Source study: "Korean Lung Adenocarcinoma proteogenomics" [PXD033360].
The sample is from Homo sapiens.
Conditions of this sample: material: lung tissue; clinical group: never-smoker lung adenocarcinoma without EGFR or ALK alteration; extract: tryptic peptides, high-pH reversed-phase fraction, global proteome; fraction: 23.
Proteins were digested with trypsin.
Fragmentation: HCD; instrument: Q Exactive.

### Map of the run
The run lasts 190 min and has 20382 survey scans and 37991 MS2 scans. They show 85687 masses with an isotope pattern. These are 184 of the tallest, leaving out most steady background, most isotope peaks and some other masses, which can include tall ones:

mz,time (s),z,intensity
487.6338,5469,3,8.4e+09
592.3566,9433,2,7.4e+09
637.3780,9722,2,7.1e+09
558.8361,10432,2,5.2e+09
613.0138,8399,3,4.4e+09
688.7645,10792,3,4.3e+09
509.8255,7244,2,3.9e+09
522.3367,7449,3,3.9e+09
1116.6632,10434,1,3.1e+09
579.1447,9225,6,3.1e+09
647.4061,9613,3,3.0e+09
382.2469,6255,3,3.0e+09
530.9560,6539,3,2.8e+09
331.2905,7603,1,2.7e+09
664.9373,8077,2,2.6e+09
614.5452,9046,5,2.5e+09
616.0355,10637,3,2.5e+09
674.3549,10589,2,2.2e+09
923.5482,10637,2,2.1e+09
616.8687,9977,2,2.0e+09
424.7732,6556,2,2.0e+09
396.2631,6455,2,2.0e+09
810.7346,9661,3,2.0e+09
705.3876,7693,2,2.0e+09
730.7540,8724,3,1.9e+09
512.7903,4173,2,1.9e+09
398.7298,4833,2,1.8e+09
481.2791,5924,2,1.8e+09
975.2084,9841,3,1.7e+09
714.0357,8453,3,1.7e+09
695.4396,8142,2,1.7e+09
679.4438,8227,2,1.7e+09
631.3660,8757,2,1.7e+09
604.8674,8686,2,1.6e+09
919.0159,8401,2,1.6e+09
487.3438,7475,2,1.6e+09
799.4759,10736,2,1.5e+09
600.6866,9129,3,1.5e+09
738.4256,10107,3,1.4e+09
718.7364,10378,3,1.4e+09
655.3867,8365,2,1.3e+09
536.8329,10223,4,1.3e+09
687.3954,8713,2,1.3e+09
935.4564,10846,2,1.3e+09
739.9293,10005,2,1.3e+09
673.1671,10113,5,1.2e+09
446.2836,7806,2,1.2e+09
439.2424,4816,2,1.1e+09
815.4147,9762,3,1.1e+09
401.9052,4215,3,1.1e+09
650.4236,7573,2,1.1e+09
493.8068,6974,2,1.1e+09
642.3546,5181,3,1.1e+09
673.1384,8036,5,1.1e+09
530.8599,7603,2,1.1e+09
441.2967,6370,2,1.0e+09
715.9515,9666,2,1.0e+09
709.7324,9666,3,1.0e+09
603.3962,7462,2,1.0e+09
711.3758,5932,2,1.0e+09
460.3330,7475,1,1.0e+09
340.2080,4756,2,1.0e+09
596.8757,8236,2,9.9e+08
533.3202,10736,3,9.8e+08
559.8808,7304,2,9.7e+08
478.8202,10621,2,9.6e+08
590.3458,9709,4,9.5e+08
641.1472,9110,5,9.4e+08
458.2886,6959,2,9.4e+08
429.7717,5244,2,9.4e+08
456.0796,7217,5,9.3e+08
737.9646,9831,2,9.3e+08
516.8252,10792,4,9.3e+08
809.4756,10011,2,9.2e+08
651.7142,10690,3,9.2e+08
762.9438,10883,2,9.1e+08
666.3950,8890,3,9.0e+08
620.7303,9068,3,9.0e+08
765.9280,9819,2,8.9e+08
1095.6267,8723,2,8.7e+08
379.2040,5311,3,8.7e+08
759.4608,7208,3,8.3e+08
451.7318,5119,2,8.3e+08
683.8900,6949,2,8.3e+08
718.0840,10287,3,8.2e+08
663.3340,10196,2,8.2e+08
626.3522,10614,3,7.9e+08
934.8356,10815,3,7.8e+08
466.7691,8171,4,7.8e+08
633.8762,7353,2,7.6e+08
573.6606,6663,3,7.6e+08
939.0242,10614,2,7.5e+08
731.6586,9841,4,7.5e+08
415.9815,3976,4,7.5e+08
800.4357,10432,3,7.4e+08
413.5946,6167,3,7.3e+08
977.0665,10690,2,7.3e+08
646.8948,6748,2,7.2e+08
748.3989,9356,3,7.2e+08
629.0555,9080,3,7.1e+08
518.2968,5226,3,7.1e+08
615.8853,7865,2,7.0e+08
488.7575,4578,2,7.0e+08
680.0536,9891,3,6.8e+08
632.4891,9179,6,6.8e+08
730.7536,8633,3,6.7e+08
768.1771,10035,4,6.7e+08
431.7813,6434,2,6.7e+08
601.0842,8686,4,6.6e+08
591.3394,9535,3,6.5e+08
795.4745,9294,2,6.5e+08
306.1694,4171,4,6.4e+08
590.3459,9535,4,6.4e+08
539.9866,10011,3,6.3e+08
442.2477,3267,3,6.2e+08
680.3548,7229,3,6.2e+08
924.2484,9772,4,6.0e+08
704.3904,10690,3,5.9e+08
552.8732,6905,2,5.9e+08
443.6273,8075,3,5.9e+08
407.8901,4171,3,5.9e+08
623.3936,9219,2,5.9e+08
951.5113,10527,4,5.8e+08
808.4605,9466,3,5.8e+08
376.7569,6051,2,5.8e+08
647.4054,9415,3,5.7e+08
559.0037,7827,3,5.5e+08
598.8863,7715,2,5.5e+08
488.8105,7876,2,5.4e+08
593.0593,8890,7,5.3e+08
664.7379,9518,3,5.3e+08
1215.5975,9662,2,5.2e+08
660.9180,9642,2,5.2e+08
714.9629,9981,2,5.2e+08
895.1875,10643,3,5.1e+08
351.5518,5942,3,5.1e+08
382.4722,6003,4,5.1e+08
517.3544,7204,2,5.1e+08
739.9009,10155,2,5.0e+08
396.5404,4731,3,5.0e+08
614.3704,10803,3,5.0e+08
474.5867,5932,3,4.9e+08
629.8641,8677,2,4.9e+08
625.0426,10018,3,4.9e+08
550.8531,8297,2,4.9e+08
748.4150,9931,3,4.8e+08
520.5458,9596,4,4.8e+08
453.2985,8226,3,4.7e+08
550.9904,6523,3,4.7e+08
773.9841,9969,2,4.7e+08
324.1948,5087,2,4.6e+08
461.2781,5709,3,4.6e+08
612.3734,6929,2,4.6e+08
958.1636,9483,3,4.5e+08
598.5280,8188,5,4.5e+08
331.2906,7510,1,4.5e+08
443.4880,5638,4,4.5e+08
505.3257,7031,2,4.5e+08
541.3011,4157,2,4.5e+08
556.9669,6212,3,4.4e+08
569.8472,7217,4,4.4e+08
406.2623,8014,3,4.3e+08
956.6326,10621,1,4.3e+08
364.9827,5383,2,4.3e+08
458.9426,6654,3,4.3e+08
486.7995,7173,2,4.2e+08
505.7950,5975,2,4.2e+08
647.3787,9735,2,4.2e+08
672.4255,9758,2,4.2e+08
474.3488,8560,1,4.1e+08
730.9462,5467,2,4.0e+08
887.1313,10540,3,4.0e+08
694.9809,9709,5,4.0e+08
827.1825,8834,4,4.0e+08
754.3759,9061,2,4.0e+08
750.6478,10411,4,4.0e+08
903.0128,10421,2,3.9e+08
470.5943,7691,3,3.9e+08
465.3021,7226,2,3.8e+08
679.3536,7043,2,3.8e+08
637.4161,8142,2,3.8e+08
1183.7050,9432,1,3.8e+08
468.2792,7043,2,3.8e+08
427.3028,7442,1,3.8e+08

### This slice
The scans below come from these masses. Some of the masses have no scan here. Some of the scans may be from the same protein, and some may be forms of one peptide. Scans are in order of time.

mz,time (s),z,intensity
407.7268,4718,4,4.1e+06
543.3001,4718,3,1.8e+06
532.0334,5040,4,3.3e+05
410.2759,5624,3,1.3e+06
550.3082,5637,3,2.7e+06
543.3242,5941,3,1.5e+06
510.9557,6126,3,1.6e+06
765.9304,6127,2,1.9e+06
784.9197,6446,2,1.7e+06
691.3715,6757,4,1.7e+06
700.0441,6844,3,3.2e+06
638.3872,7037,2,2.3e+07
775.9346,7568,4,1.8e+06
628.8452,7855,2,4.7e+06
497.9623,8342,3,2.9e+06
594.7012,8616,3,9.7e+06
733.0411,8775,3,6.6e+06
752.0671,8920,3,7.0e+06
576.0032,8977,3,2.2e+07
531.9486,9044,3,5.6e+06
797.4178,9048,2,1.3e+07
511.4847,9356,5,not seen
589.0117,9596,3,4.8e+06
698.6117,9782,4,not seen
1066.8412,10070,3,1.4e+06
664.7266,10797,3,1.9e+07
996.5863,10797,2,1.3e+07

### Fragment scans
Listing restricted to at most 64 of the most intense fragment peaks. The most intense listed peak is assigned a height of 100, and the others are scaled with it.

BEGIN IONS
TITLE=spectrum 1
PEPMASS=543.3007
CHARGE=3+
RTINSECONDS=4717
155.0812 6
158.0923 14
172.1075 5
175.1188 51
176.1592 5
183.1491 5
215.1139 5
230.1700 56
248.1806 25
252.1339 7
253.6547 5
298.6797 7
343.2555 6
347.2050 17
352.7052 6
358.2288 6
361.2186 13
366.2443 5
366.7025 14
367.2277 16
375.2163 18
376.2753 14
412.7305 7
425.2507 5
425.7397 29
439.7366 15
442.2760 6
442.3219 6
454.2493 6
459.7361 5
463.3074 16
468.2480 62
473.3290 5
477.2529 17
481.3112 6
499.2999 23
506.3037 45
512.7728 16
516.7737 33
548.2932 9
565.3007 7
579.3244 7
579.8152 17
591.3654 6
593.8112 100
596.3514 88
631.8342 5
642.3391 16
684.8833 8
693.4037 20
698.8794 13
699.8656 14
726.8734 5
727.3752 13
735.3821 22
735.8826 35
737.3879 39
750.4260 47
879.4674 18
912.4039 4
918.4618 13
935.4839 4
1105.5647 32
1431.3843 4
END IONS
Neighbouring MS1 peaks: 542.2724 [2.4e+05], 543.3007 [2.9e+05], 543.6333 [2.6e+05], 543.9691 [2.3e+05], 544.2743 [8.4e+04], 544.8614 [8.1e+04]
Match: [TMT6plex]-HRPEEGPPGPLGR
Certainty: 99%
Source protein: Phosphatidylinositol 3,4,5-trisphosphate 5-phosphatase 1 (INPP5D, Q92835)
Identified fragments: y1 (175.1188), y4 (442.2760), y5 (499.2999), y6 (596.3514), y6^2 (298.6797), y7 (693.4037), y7^2 (347.2050), y8 (750.4260), y9 (879.4674), y11 (1105.5647), b1 (367.2277), b4^2 (375.2163), b5^2 (439.7366), b6 (935.4839), b6^2 (468.2480), b7^2 (516.7737), b8^2 (565.3007), b9^2 (593.8112), b10^2 (642.3391), b11^2 (698.8794), y1-NH3 (158.0923), y2-NH3 (215.1139), y4-NH3 (425.2507), y6-NH3 (579.3244), b2-NH3 (506.3037), b2-NH3^2 (253.6547), b4-NH3^2 (366.7025), b6-NH3 (918.4618), b6-NH3^2 (459.7361), internal-GP (155.0812), internal-GPP (252.1339), tag ion (230.1700)

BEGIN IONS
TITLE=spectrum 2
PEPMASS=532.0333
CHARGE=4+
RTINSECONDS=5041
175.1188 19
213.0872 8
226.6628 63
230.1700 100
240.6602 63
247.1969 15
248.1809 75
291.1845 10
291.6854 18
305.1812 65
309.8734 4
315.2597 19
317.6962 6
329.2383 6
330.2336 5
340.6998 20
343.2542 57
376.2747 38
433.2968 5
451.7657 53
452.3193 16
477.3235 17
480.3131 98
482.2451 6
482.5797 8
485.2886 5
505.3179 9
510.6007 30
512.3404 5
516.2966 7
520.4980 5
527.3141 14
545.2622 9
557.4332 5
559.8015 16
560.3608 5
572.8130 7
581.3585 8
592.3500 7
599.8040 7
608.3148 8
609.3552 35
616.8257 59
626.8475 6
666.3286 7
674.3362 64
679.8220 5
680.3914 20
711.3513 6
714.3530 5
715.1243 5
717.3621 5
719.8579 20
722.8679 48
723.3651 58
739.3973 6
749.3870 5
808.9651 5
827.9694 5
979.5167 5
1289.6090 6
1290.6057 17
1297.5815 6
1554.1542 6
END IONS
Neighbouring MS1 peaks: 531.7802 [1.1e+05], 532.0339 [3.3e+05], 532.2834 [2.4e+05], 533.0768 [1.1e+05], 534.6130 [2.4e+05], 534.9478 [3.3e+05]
Match: [TMT6plex]-LHEAPDNSEGPRDTK[TMT6plex] at M+1
Certainty: 99%
Source protein: Microtubule cross-linking factor 2 (MTCL2, O94964)
Identified fragments: y1 (376.2747), y2 (477.3235), y3 (592.3500), y6^2 (451.7657), y8^2 (559.8015), y9^2 (616.8257), y10^2 (674.3362), y11^2 (722.8679), y11^3 (482.2451), b1 (343.2542), b2 (480.3131), b2^2 (240.6602), b3 (609.3552), b3^2 (305.1812), b4 (680.3914), b4^2 (340.6998), y9-NH3^2 (608.3148), y11-NH3^2 (714.3530), a1 (315.2597), a2 (452.3193), a3 (581.3585), internal-PD (213.0872), tag ion (230.1700), y11^3 13C (482.5797), y11^2 13C (723.3651)

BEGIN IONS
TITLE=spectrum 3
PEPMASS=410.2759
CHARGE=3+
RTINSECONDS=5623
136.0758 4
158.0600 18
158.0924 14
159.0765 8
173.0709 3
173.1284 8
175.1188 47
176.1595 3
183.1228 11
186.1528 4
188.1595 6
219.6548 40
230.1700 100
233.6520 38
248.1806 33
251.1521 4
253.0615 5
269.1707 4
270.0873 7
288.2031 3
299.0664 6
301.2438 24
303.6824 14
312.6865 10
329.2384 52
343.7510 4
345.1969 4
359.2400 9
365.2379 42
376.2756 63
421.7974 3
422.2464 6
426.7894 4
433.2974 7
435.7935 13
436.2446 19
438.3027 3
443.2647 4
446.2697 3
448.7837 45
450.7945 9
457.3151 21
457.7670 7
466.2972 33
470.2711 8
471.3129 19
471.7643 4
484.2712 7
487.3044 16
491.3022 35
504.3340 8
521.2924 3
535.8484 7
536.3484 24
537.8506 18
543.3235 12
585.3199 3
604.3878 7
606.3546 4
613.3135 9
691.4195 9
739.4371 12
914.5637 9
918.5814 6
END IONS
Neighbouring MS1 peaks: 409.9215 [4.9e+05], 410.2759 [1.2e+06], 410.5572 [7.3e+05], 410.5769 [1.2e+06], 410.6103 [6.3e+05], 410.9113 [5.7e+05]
Match: [TMT6plex]-VK[TMT6plex]PSALR
Certainty: 99%
Source protein: Sciellin (SCEL, O95171)
Identified fragments: y1 (175.1188), y2 (288.2031), y3 (359.2400), y4 (446.2697), y5 (543.3235), y6^2 (450.7945), b1 (329.2384), b2^2 (343.7510), b4^2 (435.7935), b5^2 (471.3129), y1-NH3 (158.0924), b4-H2O^2 (426.7894), a1 (301.2438), tag ion (230.1700)

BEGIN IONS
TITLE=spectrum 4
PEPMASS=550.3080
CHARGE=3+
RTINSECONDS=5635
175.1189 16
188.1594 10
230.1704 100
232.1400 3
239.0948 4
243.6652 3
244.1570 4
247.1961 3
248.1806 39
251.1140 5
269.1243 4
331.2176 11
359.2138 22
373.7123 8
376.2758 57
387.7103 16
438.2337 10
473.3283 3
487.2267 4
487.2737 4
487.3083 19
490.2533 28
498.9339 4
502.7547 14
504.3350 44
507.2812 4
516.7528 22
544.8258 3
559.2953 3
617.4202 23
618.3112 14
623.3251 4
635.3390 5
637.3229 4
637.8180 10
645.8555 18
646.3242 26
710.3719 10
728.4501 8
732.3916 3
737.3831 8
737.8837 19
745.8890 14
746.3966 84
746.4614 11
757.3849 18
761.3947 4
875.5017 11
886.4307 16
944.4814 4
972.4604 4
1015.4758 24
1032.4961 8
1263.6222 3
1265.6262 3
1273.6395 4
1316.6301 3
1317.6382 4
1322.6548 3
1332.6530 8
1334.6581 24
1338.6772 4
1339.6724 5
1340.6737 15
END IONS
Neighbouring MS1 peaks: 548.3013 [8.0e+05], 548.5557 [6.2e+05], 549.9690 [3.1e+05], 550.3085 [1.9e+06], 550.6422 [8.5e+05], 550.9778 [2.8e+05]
Match: [TMT6plex]-EMQREEIQK[TMT6plex]
Certainty: 99%
Source protein: Golgin subfamily A member 5 (GOLGA5, Q8TBA6)
Identified fragments: y1 (376.2758), y2 (504.3350), y3 (617.4202), y4 (746.4614), y5 (875.5017), y8^2 (645.8555), b1 (359.2138), b2 (490.2533), b3 (618.3112), b4^2 (387.7103), b6 (1032.4961), b6^2 (516.7528), b8 (1273.6395), b8^2 (637.3229), y2-NH3 (487.3083), y2-NH3^2 (244.1570), y4-H2O (728.4501), b4-NH3 (757.3849), b5-NH3 (886.4307), b6-NH3 (1015.4758), a1 (331.2176), tag ion (230.1704)

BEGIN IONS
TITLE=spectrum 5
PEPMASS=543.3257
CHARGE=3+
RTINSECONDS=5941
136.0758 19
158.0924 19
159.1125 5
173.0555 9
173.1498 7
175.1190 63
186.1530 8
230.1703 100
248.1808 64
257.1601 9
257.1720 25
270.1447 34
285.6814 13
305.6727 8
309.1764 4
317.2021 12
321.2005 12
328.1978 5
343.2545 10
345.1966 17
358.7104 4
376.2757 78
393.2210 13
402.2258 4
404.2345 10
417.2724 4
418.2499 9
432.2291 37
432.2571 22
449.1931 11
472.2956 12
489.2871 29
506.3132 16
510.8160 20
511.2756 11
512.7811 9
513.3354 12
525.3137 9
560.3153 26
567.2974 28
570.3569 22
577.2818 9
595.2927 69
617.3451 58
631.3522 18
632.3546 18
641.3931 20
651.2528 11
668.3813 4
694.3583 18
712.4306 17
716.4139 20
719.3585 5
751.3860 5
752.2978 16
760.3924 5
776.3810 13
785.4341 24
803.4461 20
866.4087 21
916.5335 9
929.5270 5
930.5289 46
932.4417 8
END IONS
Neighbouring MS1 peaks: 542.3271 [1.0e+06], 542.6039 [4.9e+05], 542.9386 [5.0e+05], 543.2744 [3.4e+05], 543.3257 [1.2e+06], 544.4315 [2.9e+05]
Match: [TMT6plex]-TSAQVSLAAGHK[TMT6plex]
Certainty: 90%
Source protein: von Willebrand factor A domain-containing protein 5A (VWA5A, O00534)
Identified fragments: y1 (376.2757), y2 (513.3354), y2^2 (257.1720), y3 (570.3569), y3^2 (285.6814), y4 (641.3931), y4^2 (321.2005), y5 (712.4306), y8^2 (506.3132), b2 (418.2499), b3 (489.2871), b4 (617.3451), b5 (716.4139), b6 (803.4461), b7 (916.5335), b6-H2O (785.4341), tag ion (230.1703)

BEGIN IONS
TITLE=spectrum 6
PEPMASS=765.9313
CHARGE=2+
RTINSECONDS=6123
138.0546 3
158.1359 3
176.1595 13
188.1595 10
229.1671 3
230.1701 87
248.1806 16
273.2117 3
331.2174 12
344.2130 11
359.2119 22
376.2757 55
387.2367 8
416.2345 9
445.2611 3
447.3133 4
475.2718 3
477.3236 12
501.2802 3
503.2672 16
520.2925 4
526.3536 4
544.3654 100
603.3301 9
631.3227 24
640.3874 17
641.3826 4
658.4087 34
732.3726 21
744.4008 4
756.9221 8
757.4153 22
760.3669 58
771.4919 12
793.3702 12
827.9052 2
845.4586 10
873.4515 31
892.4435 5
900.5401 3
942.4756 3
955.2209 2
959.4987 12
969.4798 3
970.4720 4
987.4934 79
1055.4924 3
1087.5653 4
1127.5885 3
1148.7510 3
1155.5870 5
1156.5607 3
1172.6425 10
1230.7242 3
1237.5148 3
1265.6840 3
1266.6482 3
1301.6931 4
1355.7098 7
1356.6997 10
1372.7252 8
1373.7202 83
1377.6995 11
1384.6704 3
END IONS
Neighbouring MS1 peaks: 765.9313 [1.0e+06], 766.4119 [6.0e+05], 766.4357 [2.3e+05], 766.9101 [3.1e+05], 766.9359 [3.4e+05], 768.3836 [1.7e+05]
Match: [TMT6plex]-EGSQELNPAK[TMT6plex]
Certainty: 99%
Source protein: Cadherin-17 (CDH17, Q12864)
Identified fragments: y1 (376.2757), y2 (447.3133), y3 (544.3654), y4 (658.4087), y5 (771.4919), y6 (900.5401), y9 (1172.6425), b1 (359.2119), b2 (416.2345), b3 (503.2672), b4 (631.3227), b5 (760.3669), b6 (873.4515), b7 (987.4934), b9 (1155.5870), y3-H2O (526.3536), y4-NH3 (641.3826), b7-H2O (969.4798), b7-NH3 (970.4720), a1 (331.2174), a3 (475.2718), a4 (603.3301), a5 (732.3726), a6 (845.4586), a7 (959.4987), a9 (1127.5885), precursor-H2O^2 (756.9221), precursor-NH3^2 (757.4153), tag ion (230.1701)

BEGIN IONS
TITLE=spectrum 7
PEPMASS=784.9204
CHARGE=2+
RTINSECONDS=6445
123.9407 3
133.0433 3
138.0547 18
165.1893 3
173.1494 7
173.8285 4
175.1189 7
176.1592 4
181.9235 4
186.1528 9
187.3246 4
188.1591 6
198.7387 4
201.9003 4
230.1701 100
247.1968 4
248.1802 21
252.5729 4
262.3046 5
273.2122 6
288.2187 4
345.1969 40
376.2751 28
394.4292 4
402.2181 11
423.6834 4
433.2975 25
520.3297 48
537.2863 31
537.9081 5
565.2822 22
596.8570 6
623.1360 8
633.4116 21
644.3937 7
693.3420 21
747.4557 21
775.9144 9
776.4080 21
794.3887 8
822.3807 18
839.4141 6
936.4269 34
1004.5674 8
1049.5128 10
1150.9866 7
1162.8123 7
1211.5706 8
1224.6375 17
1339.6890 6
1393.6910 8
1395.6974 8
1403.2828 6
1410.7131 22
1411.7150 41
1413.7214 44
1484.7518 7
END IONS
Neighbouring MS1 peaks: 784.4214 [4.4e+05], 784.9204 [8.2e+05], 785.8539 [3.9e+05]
Match: [TMT6plex]-DGYQENISGK[TMT6plex]
Certainty: 99%
Source protein: Sciellin (SCEL, O95171)
Identified fragments: y1 (376.2751), y2 (433.2975), y3 (520.3297), y4 (633.4116), y5 (747.4557), y9 (1224.6375), b1 (345.1969), b2 (402.2181), b3 (565.2822), b4 (693.3420), b5 (822.3807), b6 (936.4269), b7 (1049.5128), a3 (537.2863), a5 (794.3887), precursor-H2O^2 (775.9144), precursor-NH3^2 (776.4080), tag ion (230.1701)

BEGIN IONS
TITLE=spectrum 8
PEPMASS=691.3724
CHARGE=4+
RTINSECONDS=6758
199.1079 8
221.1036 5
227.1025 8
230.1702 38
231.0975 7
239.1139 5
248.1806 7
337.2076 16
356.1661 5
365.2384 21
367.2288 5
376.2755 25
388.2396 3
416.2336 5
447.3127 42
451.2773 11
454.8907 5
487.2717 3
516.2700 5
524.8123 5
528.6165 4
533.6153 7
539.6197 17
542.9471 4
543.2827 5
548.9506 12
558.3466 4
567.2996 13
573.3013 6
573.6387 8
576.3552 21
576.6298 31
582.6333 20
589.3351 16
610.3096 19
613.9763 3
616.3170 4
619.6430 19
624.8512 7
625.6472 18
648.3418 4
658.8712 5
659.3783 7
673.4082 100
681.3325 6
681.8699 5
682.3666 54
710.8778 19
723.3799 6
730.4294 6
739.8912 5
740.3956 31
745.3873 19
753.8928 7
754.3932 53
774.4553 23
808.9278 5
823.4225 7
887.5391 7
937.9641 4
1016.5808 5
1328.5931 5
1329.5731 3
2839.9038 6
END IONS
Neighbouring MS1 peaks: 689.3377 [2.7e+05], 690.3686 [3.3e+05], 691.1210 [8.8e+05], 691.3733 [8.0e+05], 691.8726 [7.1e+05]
Match: [TMT6plex]-GEAGK[TMT6plex]FEAN[Deamidated]GSHTEITPEAK[TMT6plex] at M+1
Certainty: 90%
Source protein: Ankyrin-3 (ANK3, Q12955)
Identified fragments: y1 (376.2755), y2 (447.3127), y3 (576.3552), y4 (673.4082), y4^2 (337.2076), y5 (774.4553), y6 (887.5391), y7 (1016.5808), b2 (416.2336), b3 (487.2717), b5^2 (451.2773), b6^2 (524.8123), b7^2 (589.3351), b8^2 (624.8512), b9^2 (682.3666), b10^2 (710.8778), b11^2 (754.3932), b12^3 (548.9506), b13^3 (582.6333), b14^2 (937.9641), b14^3 (625.6472), y3-H2O (558.3466), b11-H2O^2 (745.3873), a2 (388.2396), internal-TP (199.1079), internal-HT-H2O (221.1036), internal-PE (227.1025), internal-TE (231.0975), internal-HT (239.1139), tag ion (230.1702)

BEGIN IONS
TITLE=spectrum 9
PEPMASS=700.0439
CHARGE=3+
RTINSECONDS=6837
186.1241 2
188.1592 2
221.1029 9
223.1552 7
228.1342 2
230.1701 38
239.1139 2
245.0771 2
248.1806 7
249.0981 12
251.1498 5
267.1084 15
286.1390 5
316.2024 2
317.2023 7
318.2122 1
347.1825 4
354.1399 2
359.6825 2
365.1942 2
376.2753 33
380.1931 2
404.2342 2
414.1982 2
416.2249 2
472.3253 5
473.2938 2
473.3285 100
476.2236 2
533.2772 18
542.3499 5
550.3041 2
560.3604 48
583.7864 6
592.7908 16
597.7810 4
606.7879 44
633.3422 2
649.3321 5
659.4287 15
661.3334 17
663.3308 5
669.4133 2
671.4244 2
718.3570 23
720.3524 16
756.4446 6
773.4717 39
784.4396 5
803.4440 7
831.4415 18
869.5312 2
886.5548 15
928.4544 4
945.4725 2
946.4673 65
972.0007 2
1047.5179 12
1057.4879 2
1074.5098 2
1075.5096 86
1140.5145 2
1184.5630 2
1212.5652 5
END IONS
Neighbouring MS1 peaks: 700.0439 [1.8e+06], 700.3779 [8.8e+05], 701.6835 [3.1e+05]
Match: [TMT6plex]-SSEQGLDEHINVSPK[TMT6plex]
Certainty: 99%
Source protein: Sciellin (SCEL, O95171)
Identified fragments: y1 (376.2753), y2 (473.3285), y3 (560.3604), y4 (659.4287), y5 (773.4717), y6 (886.5548), b1 (317.2023), b2 (404.2342), b3 (533.2772), b4 (661.3334), b5 (718.3570), b6 (831.4415), b7 (946.4673), b8 (1075.5096), b9 (1212.5652), b9^2 (606.7879), b10^2 (663.3308), b11^2 (720.3524), y3-H2O (542.3499), y5-NH3 (756.4446), y6-NH3 (869.5312), b7-H2O (928.4544), b9-H2O^2 (597.7810), a4 (633.3422), a6 (803.4440), a8 (1047.5179), internal-HI-CO (223.1552), internal-IN (228.1342), internal-EH-CO (239.1139), internal-DE (245.0771), internal-EH-H2O (249.0981), internal-HI (251.1498), internal-EH (267.1084), internal-GLD (286.1390), internal-HIN (365.1942), internal-EHI (380.1931), internal-QGLD (414.1982), tag ion (230.1701)

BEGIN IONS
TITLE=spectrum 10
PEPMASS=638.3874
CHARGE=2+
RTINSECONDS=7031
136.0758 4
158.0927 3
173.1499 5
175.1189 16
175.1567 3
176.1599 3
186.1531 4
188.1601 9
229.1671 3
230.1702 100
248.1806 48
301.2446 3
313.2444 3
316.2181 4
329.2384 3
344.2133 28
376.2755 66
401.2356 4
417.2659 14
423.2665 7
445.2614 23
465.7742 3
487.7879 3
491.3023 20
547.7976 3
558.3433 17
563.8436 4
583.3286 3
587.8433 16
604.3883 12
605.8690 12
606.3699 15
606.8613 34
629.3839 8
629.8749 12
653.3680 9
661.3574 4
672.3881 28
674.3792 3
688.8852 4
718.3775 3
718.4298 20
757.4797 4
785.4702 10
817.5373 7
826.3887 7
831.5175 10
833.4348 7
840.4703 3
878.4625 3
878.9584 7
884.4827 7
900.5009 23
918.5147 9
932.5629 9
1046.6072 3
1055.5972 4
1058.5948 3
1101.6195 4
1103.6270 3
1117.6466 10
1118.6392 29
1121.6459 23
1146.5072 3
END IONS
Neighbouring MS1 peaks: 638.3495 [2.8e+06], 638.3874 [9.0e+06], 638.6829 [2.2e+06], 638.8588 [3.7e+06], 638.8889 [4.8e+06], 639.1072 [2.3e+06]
Match: [TMT6plex]-NTLNIDK[TMT6plex]
Certainty: 99%
Source protein: Nucleoporin p58/p45 (NUP58, Q9BVL2)
Identified fragments: y1 (376.2755), y2 (491.3023), y3 (604.3883), y4 (718.4298), y5 (831.5175), y6 (932.5629), b1 (344.2133), b2 (445.2614), b3 (558.3433), b4 (672.3881), b5 (785.4702), b6 (900.5009), a1 (316.2181), a2 (417.2659), a5 (757.4797), precursor-H2O^2 (629.3839), precursor-NH3^2 (629.8749), tag ion (230.1702)

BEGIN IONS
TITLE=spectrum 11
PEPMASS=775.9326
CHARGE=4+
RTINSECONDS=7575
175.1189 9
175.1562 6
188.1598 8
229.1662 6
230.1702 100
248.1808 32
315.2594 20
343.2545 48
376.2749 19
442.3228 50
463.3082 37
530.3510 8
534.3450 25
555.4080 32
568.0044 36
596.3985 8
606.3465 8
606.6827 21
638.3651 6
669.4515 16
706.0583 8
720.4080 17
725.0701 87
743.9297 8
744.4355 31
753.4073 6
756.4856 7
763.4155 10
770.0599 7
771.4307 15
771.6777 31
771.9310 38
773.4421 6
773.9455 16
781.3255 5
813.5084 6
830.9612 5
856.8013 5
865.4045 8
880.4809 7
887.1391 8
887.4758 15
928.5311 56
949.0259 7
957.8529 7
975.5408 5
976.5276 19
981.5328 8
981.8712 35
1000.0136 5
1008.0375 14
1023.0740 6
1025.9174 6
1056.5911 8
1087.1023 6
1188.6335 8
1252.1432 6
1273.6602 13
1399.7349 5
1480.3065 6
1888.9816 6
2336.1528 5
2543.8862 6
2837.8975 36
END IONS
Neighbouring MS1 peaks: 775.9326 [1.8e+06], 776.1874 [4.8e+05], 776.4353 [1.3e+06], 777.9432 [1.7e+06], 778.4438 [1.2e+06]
Match: [TMT6plex]-LVINSGN[Deamidated]GAVEDRK[TMT6plex]PSGLNGEASK[TMT6plex]
Certainty: 99%
Source protein: CD44 antigen (CD44, P16070)
Identified fragments: y1 (376.2749), y2 (463.3082), y3 (534.3450), y5 (720.4080), y10 (1188.6335), y12^3 (568.0044), y13^3 (606.3465), y15^2 (1023.0740), y16^3 (706.0583), y17^2 (1087.1023), y17^3 (725.0701), y18^3 (763.4155), y21^2 (1273.6602), y22^3 (887.1391), b1 (343.2545), b2 (442.3228), b3 (555.4080), b4 (669.4515), b5 (756.4856), b6 (813.5084), b7 (928.5311), b9 (1056.5911), b12 (1399.7349), b14^3 (638.3651), a1 (315.2594), precursor-H2O^4 (771.4307), precursor-NH3^4 (771.6777), tag ion (230.1702), precursor-NH3^4 13C (771.9310), y22^3 13C (887.4758)

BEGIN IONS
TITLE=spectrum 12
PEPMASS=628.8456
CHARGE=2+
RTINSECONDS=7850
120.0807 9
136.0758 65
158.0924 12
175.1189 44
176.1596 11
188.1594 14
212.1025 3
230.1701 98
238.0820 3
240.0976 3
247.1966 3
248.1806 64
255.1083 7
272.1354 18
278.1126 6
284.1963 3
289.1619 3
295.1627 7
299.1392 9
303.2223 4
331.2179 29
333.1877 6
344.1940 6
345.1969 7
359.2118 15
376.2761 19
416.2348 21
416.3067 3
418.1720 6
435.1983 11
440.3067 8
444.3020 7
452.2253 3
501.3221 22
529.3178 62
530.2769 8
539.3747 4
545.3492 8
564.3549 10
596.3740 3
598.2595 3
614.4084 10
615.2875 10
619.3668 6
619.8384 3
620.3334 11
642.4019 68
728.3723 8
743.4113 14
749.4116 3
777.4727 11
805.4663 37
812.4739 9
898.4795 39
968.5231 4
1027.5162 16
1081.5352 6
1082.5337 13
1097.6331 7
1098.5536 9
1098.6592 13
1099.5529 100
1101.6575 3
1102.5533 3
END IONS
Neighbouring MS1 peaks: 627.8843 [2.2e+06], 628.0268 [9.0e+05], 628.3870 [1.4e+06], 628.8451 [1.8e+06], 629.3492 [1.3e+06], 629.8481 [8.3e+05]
Match: [TMT6plex]-EGLLYYNR
Certainty: 99%
Source protein: Cadherin-17 (CDH17, Q12864)
Identified fragments: y1 (175.1189), y2 (289.1619), y3 (452.2253), y4 (615.2875), y5 (728.3723), y7 (898.4795), b1 (359.2118), b2 (416.2348), b3 (529.3178), b4 (642.4019), b5 (805.4663), b6 (968.5231), y1-NH3 (158.0924), y2-NH3 (272.1354), y3-NH3 (435.1983), y4-NH3 (598.2595), a1 (331.2179), a3 (501.3221), a4 (614.4084), a5 (777.4727), precursor-H2O^2 (619.8384), precursor-NH3^2 (620.3334), internal-YN (278.1126), internal-GLL (284.1963), imm. Y (136.0758), tag ion (230.1701)

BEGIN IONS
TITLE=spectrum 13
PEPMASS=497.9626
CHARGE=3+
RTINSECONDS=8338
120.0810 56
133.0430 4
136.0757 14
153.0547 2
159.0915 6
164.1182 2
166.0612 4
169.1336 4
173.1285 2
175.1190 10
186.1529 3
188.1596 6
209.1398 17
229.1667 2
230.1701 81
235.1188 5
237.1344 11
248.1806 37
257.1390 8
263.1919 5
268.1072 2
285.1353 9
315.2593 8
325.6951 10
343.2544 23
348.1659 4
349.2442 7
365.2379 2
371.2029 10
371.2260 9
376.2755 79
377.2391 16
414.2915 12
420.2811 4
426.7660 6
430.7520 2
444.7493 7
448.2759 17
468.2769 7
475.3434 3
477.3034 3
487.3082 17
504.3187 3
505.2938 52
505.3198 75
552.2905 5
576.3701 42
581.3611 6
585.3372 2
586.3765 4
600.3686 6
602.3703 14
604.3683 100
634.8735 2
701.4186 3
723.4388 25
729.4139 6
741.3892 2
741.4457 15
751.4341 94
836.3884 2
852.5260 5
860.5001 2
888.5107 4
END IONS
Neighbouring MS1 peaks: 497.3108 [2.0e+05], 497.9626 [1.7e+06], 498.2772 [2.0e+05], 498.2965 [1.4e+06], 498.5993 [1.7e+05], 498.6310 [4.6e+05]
Match: [TMT6plex]-FAGVFHVEK[TMT6plex]
Certainty: 99%
Source protein: CD44 antigen (CD44, P16070)
Identified fragments: y1 (376.2755), y2 (505.3198), y4 (741.4457), y4^2 (371.2260), y5 (888.5107), b1 (377.2391), b2 (448.2759), b3 (505.2938), b4 (604.3683), b5 (751.4341), b6^2 (444.7493), y2-H2O (487.3082), y3-H2O (586.3765), y4-H2O (723.4388), a1 (349.2442), a2 (420.2811), a3 (477.3034), a4 (576.3701), internal-HV-CO (209.1398), internal-HV (237.1344), internal-FH-CO (257.1390), internal-FH (285.1353), imm. F (120.0810), tag ion (230.1701)

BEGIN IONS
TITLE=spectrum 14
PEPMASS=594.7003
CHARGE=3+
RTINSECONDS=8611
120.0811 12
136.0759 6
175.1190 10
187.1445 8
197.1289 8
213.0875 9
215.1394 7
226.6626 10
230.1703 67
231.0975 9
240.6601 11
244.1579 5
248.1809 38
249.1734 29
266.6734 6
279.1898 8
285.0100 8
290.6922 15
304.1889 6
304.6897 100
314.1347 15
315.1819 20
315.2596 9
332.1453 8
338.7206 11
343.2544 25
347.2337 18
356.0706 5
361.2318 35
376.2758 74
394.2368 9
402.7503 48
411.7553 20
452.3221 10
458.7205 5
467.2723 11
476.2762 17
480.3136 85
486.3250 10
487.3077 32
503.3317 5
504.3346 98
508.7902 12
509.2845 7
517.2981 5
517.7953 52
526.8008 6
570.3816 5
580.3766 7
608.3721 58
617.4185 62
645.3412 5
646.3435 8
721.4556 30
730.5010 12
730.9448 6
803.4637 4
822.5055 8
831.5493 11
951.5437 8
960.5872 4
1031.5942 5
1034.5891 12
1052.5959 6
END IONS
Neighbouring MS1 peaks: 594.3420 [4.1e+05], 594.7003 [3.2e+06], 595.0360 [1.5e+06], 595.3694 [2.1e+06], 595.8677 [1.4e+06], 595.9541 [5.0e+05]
Match: [TMT6plex]-LHQLTETLIQK[TMT6plex]
Certainty: 99%
Source protein: Golgin subfamily A member 5 (GOLGA5, Q8TBA6)
Identified fragments: y1 (376.2758), y2 (504.3346), y3 (617.4185), y4 (730.5010), y5 (831.5493), y6 (960.5872), b1 (343.2544), b2 (480.3136), b2^2 (240.6601), b3 (608.3721), b3^2 (304.6897), b4 (721.4556), b4^2 (361.2318), b5 (822.5055), b5^2 (411.7553), b6 (951.5437), b6^2 (476.2762), b7 (1052.5959), b7^2 (526.8008), y2-H2O (486.3250), y2-NH3 (487.3077), y2-NH3^2 (244.1579), b5-H2O^2 (402.7503), b6-H2O^2 (467.2723), b7-H2O (1034.5891), b7-H2O^2 (517.7953), a1 (315.2596), a2 (452.3221), a3 (580.3766), internal-LT-CO (187.1445), internal-LT-H2O (197.1289), internal-TE-H2O (213.0875), internal-LT (215.1394), internal-TE (231.0975), internal-TET-H2O (314.1347), internal-TET (332.1453), tag ion (230.1703)

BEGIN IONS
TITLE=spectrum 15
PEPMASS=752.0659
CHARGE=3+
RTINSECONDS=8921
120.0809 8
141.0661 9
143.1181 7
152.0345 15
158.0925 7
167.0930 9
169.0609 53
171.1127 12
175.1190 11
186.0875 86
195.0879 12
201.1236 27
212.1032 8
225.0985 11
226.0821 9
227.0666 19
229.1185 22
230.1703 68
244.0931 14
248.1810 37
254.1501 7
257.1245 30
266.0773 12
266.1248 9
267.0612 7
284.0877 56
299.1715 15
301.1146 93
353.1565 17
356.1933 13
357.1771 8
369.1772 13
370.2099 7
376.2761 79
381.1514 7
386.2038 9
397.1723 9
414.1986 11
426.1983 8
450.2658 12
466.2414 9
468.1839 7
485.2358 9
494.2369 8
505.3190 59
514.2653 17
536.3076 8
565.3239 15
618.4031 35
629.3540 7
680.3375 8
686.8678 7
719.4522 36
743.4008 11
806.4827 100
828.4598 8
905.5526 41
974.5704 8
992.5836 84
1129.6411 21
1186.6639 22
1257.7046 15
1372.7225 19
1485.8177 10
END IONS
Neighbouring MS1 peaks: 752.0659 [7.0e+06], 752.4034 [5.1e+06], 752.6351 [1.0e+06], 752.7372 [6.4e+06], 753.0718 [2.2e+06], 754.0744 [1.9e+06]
Match: GQDLGQAVLDAGHSVSTLEK[TMT6plex]
Certainty: 99%
Source protein: Laminin subunit alpha-5 (LAMA5, O15230)
Identified fragments: y1 (376.2761), y2 (505.3190), y3 (618.4031), y4 (719.4522), y5 (806.4827), y6 (905.5526), y7 (992.5836), y8 (1129.6411), y8^2 (565.3239), y9 (1186.6639), y10 (1257.7046), y10^2 (629.3540), y11 (1372.7225), y11^2 (686.8678), y12 (1485.8177), y14^2 (828.4598), b2 (186.0875), b3 (301.1146), b4 (414.1986), y7-H2O (974.5704), b2-NH3 (169.0609), b3-NH3 (284.0877), b4-NH3 (397.1723), a2 (158.0925), a4 (386.2038), internal-LG-CO (143.1181), internal-GH-CO (167.0930), internal-LG (171.1127), internal-GH (195.0879), internal-DL-CO (201.1236), internal-HS (225.0985), internal-DL (229.1185), internal-QD (244.0931), internal-GQA (257.1245), internal-AGH (266.1248), internal-LGQ (299.1715), internal-AGHS (353.1565), internal-GQAV (356.1933), internal-QDL (357.1771), internal-LGQA (370.2099), internal-DAGH (381.1514), tag ion (230.1703)

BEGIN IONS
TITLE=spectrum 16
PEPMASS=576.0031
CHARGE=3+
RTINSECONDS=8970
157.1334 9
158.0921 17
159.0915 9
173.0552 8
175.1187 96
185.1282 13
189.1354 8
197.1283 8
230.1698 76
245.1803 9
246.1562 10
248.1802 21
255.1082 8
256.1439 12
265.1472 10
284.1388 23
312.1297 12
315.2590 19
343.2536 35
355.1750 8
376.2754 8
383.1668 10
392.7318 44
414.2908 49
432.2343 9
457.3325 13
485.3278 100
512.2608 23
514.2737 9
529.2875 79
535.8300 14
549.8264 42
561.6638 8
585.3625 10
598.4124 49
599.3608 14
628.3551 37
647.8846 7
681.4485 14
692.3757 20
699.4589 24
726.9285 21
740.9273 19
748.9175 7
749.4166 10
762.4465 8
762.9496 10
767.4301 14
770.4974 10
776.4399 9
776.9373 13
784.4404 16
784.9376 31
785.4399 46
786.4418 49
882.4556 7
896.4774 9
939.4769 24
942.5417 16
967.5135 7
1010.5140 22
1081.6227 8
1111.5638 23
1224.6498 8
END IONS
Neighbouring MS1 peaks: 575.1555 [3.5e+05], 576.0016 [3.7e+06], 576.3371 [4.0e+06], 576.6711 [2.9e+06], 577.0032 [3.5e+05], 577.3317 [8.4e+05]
Match: [TMT6plex]-LAALTAGDRVPWAR
Certainty: 99%
Source protein: Carnitine O-palmitoyltransferase 1, liver isoform (CPT1A, P50416)
Identified fragments: y1 (175.1187), y2 (246.1562), y3 (432.2343), y4 (529.2875), y4^2 (265.1472), y5 (628.3551), y6^2 (392.7318), y9^2 (514.2737), y13^2 (692.3757), b1 (343.2536), b2 (414.2908), b3 (485.3278), b4 (598.4124), b5 (699.4589), b6 (770.4974), b8 (942.5417), b9^2 (549.8264), b10^2 (599.3608), b11^2 (647.8846), b12^2 (740.9273), b13^2 (776.4399), y1-NH3 (158.0921), y4-NH3 (512.2608), y6-NH3 (767.4301), y7-NH3 (882.4556), y8-NH3 (939.4769), y9-NH3 (1010.5140), y10-NH3 (1111.5638), y11-NH3 (1224.6498), b5-H2O (681.4485), b9-NH3 (1081.6227), a1 (315.2590), a3 (457.3325), internal-AL-CO (157.1334), internal-GD (173.0552), internal-AL (185.1282), internal-VP (197.1283), internal-PW-CO (256.1439), internal-PW (284.1388), internal-PWA (355.1750), imm. W (159.0915), tag ion (230.1698), b13^2 13C (776.9373)

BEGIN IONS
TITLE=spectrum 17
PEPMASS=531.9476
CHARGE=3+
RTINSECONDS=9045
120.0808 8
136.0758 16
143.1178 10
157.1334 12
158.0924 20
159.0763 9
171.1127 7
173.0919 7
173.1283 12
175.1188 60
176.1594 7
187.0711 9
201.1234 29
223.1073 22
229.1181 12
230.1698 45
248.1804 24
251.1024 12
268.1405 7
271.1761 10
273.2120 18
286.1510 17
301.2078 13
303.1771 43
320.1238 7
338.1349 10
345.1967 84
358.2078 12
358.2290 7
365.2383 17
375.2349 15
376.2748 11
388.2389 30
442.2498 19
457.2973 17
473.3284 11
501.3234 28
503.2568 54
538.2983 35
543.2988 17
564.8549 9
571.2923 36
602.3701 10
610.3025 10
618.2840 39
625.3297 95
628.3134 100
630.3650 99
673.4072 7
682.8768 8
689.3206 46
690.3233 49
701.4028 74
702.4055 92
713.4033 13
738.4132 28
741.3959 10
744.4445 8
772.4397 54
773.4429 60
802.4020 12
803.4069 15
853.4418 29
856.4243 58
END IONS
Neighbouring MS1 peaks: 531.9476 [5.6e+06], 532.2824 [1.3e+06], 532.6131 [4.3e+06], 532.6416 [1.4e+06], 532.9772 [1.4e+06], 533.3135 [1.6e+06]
Match: [TMT6plex]-DPEGLDISYSLR
Certainty: 99%
Source protein: Cadherin-17 (CDH17, Q12864)
Identified fragments: y1 (175.1188), y3 (375.2349), y4 (538.2983), y5 (625.3297), y6 (738.4132), y7 (853.4418), b1 (345.1967), b2 (442.2498), b3 (571.2923), b4 (628.3134), b5 (741.3959), b6 (856.4243), y1-NH3 (158.0924), y2-NH3 (271.1761), y3-NH3 (358.2078), b4-H2O (610.3025), a3 (543.2988), a5 (713.4033), internal-SYS-H2O (320.1238), internal-SYS (338.1349), imm. Y (136.0758), tag ion (230.1698)

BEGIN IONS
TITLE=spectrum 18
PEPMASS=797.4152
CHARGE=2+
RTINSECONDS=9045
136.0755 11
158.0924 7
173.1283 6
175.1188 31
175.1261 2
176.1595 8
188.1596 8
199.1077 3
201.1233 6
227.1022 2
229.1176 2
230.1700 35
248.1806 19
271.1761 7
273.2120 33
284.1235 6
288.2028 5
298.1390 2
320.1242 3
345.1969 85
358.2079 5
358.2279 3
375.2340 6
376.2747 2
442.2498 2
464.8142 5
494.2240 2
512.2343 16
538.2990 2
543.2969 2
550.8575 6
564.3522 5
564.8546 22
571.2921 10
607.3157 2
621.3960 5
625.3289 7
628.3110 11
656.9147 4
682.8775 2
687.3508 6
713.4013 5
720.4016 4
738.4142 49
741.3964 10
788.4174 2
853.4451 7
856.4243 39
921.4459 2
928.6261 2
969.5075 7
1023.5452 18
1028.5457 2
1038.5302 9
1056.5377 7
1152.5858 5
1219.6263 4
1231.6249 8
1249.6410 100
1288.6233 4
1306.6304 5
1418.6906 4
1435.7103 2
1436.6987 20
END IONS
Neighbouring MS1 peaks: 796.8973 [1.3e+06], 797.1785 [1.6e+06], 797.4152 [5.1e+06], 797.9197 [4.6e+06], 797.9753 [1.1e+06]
The same neutral mass as scan 17, at another charge and at about the same time. Shared peaks include that scan's b5, b6, y1, y3, y4, y5, y6 and y7.
Match: [TMT6plex]-DPEGLDISYSLR
Certainty: 90%
Source protein: Cadherin-17 (CDH17, Q12864)
Identified fragments: y1 (175.1188), y2 (288.2028), y3 (375.2340), y4 (538.2990), y5 (625.3289), y6 (738.4142), y7 (853.4451), y9 (1023.5452), y10 (1152.5858), y11 (1249.6410), b1 (345.1969), b2 (442.2498), b3 (571.2921), b4 (628.3110), b5 (741.3964), b6 (856.4243), b7 (969.5075), b8 (1056.5377), b10 (1306.6304), y1-NH3 (158.0924), y2-NH3 (271.1761), y3-NH3 (358.2079), y5-H2O (607.3157), y6-H2O (720.4016), y11-H2O (1231.6249), b8-H2O (1038.5302), b10-H2O (1288.6233), a3 (543.2969), a5 (713.4013), a8 (1028.5457), precursor-H2O^2 (788.4174), internal-IS-CO (173.1283), internal-PE-CO (199.1077), internal-IS (201.1233), internal-PE (227.1022), internal-LD (229.1176), internal-PEG (284.1235), internal-PEGLD (512.2343), imm. Y (136.0755), tag ion (230.1700)

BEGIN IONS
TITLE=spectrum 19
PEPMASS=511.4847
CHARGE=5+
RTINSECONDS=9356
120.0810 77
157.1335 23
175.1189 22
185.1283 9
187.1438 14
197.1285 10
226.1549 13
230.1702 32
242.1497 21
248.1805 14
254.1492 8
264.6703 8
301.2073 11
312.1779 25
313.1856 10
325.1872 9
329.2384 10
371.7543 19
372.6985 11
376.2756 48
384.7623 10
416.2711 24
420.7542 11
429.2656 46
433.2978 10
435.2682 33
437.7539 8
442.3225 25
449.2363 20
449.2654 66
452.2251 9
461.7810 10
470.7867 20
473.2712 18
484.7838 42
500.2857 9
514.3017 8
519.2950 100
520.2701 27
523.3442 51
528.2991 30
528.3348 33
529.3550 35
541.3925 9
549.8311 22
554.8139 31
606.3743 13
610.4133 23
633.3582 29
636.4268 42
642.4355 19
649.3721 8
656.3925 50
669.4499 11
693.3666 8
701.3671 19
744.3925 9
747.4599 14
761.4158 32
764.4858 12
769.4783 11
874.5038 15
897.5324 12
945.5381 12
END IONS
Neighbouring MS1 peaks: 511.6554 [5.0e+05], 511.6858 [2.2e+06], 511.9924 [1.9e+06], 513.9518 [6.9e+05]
Match: [TMT6plex]-SVLIM[Oxidation]DGASAFGTIAIQLAHHR
Certainty: 90%
Source protein: Quinone oxidoreductase-like protein 1 (CRYZL1, O95825)
Identified fragments: y1 (175.1189), y2 (312.1779), y3 (449.2363), y4 (520.2701), y5 (633.3582), y6 (761.4158), y7 (874.5038), y7^2 (437.7539), y8 (945.5381), y8^2 (473.2712), b2 (416.2711), b3 (529.3550), b4 (642.4355), y6-NH3 (744.3925), y6-NH3^2 (372.6985), internal-AIQ (313.1856), imm. F (120.0810), tag ion (230.1702)
Probably co-isolated: [TMT6plex]-AQVQLQLFK[TMT6plex]/3 at m/z 511.66, with y1 (376.2756), b2 (429.2656), y2 (523.3442), b3 (528.3348), y3 (636.4268), b4 (656.3925), y4 (764.4858), b5 (769.4783), b6 (897.5324)

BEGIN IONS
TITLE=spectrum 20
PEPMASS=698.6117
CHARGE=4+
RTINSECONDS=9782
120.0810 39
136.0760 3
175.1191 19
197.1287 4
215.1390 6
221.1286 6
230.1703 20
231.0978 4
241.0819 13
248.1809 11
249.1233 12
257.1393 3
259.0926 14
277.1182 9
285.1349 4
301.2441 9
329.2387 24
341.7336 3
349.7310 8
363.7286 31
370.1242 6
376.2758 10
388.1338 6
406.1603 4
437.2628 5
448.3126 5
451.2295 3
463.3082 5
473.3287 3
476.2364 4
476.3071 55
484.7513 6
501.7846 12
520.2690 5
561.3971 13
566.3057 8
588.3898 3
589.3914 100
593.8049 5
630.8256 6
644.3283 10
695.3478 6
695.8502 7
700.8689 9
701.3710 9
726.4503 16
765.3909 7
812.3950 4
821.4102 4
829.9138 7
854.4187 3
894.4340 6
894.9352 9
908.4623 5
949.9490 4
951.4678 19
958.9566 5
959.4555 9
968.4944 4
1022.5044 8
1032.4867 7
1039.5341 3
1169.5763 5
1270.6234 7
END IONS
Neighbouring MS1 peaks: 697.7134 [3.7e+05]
Match: [TMT6plex]-VFLHFEEEEITFAPTYRFER at M+2
Certainty: 99%
Source protein: Phosphatidylinositol 3,4,5-trisphosphate 5-phosphatase 1 (INPP5D, Q92835)
Identified fragments: y1 (175.1191), y3 (451.2295), y7 (968.4944), y7^2 (484.7513), y8 (1039.5341), y8^2 (520.2690), y9^2 (593.8049), y10^2 (644.3283), y11^2 (700.8689), y12^2 (765.3909), y13^2 (829.9138), y14^2 (894.4340), y15^2 (958.9566), y16^2 (1032.4867), b1 (329.2387), b2 (476.3071), b3 (589.3914), b4 (726.4503), b4^2 (363.7286), b5^2 (437.2628), b6^2 (501.7846), b7^2 (566.3057), b8^2 (630.8256), b9^2 (695.3478), y6-NH3 (854.4187), y7-NH3 (951.4678), y7-NH3^2 (476.2364), y8-NH3 (1022.5044), y9-NH3 (1169.5763), y10-NH3 (1270.6234), y15-H2O^2 (949.9490), a1 (301.2441), a2 (448.3126), a3 (561.3971), internal-IT-H2O (197.1287), internal-IT (215.1390), internal-TF-CO (221.1286), internal-EE-CO (231.0978), internal-EE-H2O (241.0819), internal-TF (249.1233), internal-HF-CO (257.1393), internal-EE (259.0926), internal-FE (277.1182), internal-HF (285.1349), internal-EEE-H2O (370.1242), internal-EEE (388.1338), internal-FEE (406.1603), imm. F (120.0810), imm. Y (136.0760), tag ion (230.1703), b9^2 13C (695.8502), y11^2 13C (701.3710), y14^2 13C (894.9352), y15^2 13C (959.4555)

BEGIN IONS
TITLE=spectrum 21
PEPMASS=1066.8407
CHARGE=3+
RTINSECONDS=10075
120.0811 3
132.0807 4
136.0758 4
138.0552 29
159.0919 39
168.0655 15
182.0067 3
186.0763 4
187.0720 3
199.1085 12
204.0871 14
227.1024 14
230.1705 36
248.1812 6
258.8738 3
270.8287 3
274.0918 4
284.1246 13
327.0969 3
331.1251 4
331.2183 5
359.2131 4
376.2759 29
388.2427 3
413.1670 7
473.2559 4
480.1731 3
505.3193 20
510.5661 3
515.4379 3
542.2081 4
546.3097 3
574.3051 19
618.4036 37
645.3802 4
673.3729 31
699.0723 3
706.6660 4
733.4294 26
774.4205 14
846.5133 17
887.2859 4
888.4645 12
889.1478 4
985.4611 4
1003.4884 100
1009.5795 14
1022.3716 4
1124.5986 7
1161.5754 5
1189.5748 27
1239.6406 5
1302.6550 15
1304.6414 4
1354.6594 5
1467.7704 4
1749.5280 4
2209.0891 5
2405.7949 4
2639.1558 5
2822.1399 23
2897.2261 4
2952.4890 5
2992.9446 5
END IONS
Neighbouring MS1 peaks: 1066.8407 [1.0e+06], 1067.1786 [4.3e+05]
Match: [TMT6plex]-ENTVTNDWIPEGEEDDDYLDLEK[TMT6plex] at M+1
Certainty: 99%
Source protein: Heparin cofactor 2 (SERPIND1, P05546)
Identified fragments: y1 (376.2759), y2 (505.3193), y3 (618.4036), y4 (733.4294), y5 (846.5133), y6 (1009.5795), y7 (1124.5986), y8 (1239.6406), y9 (1354.6594), b1 (359.2131), b2 (473.2559), b3 (574.3051), b4 (673.3729), b5 (774.4205), b6 (888.4645), b7 (1003.4884), b8 (1189.5748), b9 (1302.6550), a1 (331.2183), a3 (546.3097), a4 (645.3802), a8 (1161.5754), internal-EG (187.0720), internal-PE-CO (199.1085), internal-PE (227.1024), internal-PEG (284.1246), internal-TND (331.1251), internal-PEGE (413.1670), internal-PEGEE (542.2081), imm. Y (136.0758), imm. W (159.0919), tag ion (230.1705)

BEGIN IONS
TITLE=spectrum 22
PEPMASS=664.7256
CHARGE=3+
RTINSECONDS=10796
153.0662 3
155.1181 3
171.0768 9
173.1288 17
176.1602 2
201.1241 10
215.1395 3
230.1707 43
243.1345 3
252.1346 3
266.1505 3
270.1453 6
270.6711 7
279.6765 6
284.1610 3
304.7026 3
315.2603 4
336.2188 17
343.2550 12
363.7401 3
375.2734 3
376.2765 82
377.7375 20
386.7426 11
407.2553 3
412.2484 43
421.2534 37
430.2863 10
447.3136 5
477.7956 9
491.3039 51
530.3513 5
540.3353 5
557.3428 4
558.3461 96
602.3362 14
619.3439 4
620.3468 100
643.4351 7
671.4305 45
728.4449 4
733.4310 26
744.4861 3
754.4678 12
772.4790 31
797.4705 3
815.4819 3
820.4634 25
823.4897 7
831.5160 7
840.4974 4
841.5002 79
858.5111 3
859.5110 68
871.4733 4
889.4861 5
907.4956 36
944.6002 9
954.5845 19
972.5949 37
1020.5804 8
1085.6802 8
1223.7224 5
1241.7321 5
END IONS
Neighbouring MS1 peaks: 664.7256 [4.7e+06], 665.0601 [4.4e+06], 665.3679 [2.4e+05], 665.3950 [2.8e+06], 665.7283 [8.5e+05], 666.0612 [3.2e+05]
Match: [TMT6plex]-LSQLTSLLSSIEDK[TMT6plex]
Certainty: 99%
Source protein: Phosphatidylinositol 3,4,5-trisphosphate 5-phosphatase 1 (INPP5D, Q92835)
Identified fragments: y1 (376.2765), y2 (491.3039), y3 (620.3468), y4 (733.4310), y5 (820.4634), y6 (907.4956), y7 (1020.5804), b1 (343.2550), b2 (430.2863), b3 (558.3461), b4 (671.4305), b5 (772.4790), b6 (859.5110), b7 (972.5949), b8 (1085.6802), y3-H2O (602.3362), y6-H2O (889.4861), b3-H2O (540.3353), b5-H2O (754.4678), b6-H2O (841.5002), b7-H2O (954.5845), b10-H2O (1241.7321), a1 (315.2603), a3 (530.3513), a4 (643.4351), a5 (744.4861), a6 (831.5160), a7 (944.6002), internal-SL-CO (173.1288), internal-SL (201.1241), internal-LT (215.1395), internal-IE (243.1345), tag ion (230.1707)

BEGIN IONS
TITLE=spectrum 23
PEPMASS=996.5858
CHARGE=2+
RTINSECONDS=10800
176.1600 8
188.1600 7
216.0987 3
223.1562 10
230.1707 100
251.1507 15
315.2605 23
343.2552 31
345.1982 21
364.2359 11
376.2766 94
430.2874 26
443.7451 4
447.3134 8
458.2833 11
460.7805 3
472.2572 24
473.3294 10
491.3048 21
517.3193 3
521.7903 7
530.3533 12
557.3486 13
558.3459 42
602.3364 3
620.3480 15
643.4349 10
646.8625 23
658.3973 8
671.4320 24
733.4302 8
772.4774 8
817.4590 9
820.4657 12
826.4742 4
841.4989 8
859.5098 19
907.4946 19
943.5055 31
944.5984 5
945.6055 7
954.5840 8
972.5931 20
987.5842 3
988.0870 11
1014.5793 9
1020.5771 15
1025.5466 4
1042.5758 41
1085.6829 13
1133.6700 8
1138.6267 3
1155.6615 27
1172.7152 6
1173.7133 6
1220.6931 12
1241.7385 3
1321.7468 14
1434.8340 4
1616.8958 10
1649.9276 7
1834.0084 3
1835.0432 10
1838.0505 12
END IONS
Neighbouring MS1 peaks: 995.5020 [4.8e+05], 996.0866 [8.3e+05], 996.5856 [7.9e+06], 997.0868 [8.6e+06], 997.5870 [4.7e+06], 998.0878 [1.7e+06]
Same neutral mass as scan 22, at another charge and at about the same time. The peaks in common include scan 22's b8, y1, y2, y3, y4, y5, y6 and y7.
Match: [TMT6plex]-LSQLTSLLSSIEDK[TMT6plex]
Certainty: 99%
Source protein: Phosphatidylinositol 3,4,5-trisphosphate 5-phosphatase 1 (INPP5D, Q92835)
Identified fragments: y1 (376.2766), y2 (491.3048), y3 (620.3480), y4 (733.4302), y5 (820.4657), y6 (907.4946), y7 (1020.5771), y8 (1133.6700), y9 (1220.6931), y10 (1321.7468), y11 (1434.8340), y13 (1649.9276), b1 (343.2552), b2 (430.2874), b3 (558.3459), b4 (671.4320), b5 (772.4774), b6 (859.5098), b7 (972.5931), b8 (1085.6829), b9 (1172.7152), b13 (1616.8958), y3-H2O (602.3364), b6-H2O (841.4989), b7-H2O (954.5840), b10-H2O (1241.7385), a1 (315.2605), a3 (530.3533), a4 (643.4349), a7 (944.5984), precursor-H2O^2 (987.5842), internal-SQ (216.0987), tag ion (230.1707), b9 13C (1173.7133)

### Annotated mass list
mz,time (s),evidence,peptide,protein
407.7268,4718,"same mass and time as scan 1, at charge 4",[TMT6plex]-HRPEEGPPGPLGR,INPP5D
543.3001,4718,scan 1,[TMT6plex]-HRPEEGPPGPLGR,INPP5D
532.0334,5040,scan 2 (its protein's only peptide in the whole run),[TMT6plex]-LHEAPDNSEGPRDTK[TMT6plex] at M+1,MTCL2 (rests on one peptide)
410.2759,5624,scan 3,[TMT6plex]-VK[TMT6plex]PSALR,SCEL
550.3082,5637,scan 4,[TMT6plex]-EMQREEIQK[TMT6plex],GOLGA5
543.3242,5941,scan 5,[TMT6plex]-TSAQVSLAAGHK[TMT6plex],VWA5A
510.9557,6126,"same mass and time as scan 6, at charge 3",[TMT6plex]-EGSQELNPAK[TMT6plex],CDH17
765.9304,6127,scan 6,[TMT6plex]-EGSQELNPAK[TMT6plex],CDH17
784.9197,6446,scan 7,[TMT6plex]-DGYQENISGK[TMT6plex],SCEL
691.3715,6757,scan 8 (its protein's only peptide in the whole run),[TMT6plex]-GEAGK[TMT6plex]FEAN[Deamidated]GSHTEITPEAK[TMT6plex] at M+1,ANK3 (rests on one peptide)
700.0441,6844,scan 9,[TMT6plex]-SSEQGLDEHINVSPK[TMT6plex],SCEL
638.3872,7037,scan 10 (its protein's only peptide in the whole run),[TMT6plex]-NTLNIDK[TMT6plex],NUP58 (rests on one peptide)
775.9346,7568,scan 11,[TMT6plex]-LVINSGN[Deamidated]GAVEDRK[TMT6plex]PSGLNGEASK[TMT6plex],CD44
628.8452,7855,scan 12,[TMT6plex]-EGLLYYNR,CDH17
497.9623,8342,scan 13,[TMT6plex]-FAGVFHVEK[TMT6plex],CD44
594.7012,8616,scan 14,[TMT6plex]-LHQLTETLIQK[TMT6plex],GOLGA5
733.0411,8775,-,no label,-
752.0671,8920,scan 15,GQDLGQAVLDAGHSVSTLEK[TMT6plex],LAMA5
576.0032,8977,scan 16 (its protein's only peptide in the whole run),[TMT6plex]-LAALTAGDRVPWAR,CPT1A (rests on one peptide)
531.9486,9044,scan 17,[TMT6plex]-DPEGLDISYSLR,CDH17
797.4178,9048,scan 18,[TMT6plex]-DPEGLDISYSLR,CDH17
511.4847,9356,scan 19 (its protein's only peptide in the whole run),[TMT6plex]-SVLIM[Oxidation]DGASAFGTIAIQLAHHR,CRYZL1 (rests on one peptide)
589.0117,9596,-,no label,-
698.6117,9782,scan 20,[TMT6plex]-VFLHFEEEEITFAPTYRFER at M+2,INPP5D
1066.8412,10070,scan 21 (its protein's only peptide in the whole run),[TMT6plex]-ENTVTNDWIPEGEEDDDYLDLEK[TMT6plex] at M+1,SERPIND1 (rests on one peptide)
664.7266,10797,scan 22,[TMT6plex]-LSQLTSLLSSIEDK[TMT6plex],INPP5D
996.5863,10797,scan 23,[TMT6plex]-LSQLTSLLSSIEDK[TMT6plex],INPP5D

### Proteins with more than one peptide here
- Scans 1, 20, 22 and 23: 3 peptides of Phosphatidylinositol 3,4,5-trisphosphate 5-phosphatase 1 (INPP5D, Q92835). These scans cover residues 265-278, 629-648 and 1173-1185 of its 1189 residues.
- Scans 3, 7 and 9: 3 peptides of Sciellin (SCEL, O95171). These scans cover residues 463-477, 533-539 and 593-602 of its 688 residues.
- Scans 4 and 14: 2 peptides of Golgin subfamily A member 5 (GOLGA5, Q8TBA6). These scans cover residues 476-484 and 591-601 of its 731 residues.
- Scans 6, 12, 17 and 18: 3 peptides of Cadherin-17 (CDH17, Q12864). These scans cover residues 75-82, 194-203 and 592-603 of its 832 residues.
- Scans 11 and 13: 2 peptides of CD44 antigen (CD44, P16070). These scans cover residues 30-38 and 682-705 of its 742 residues.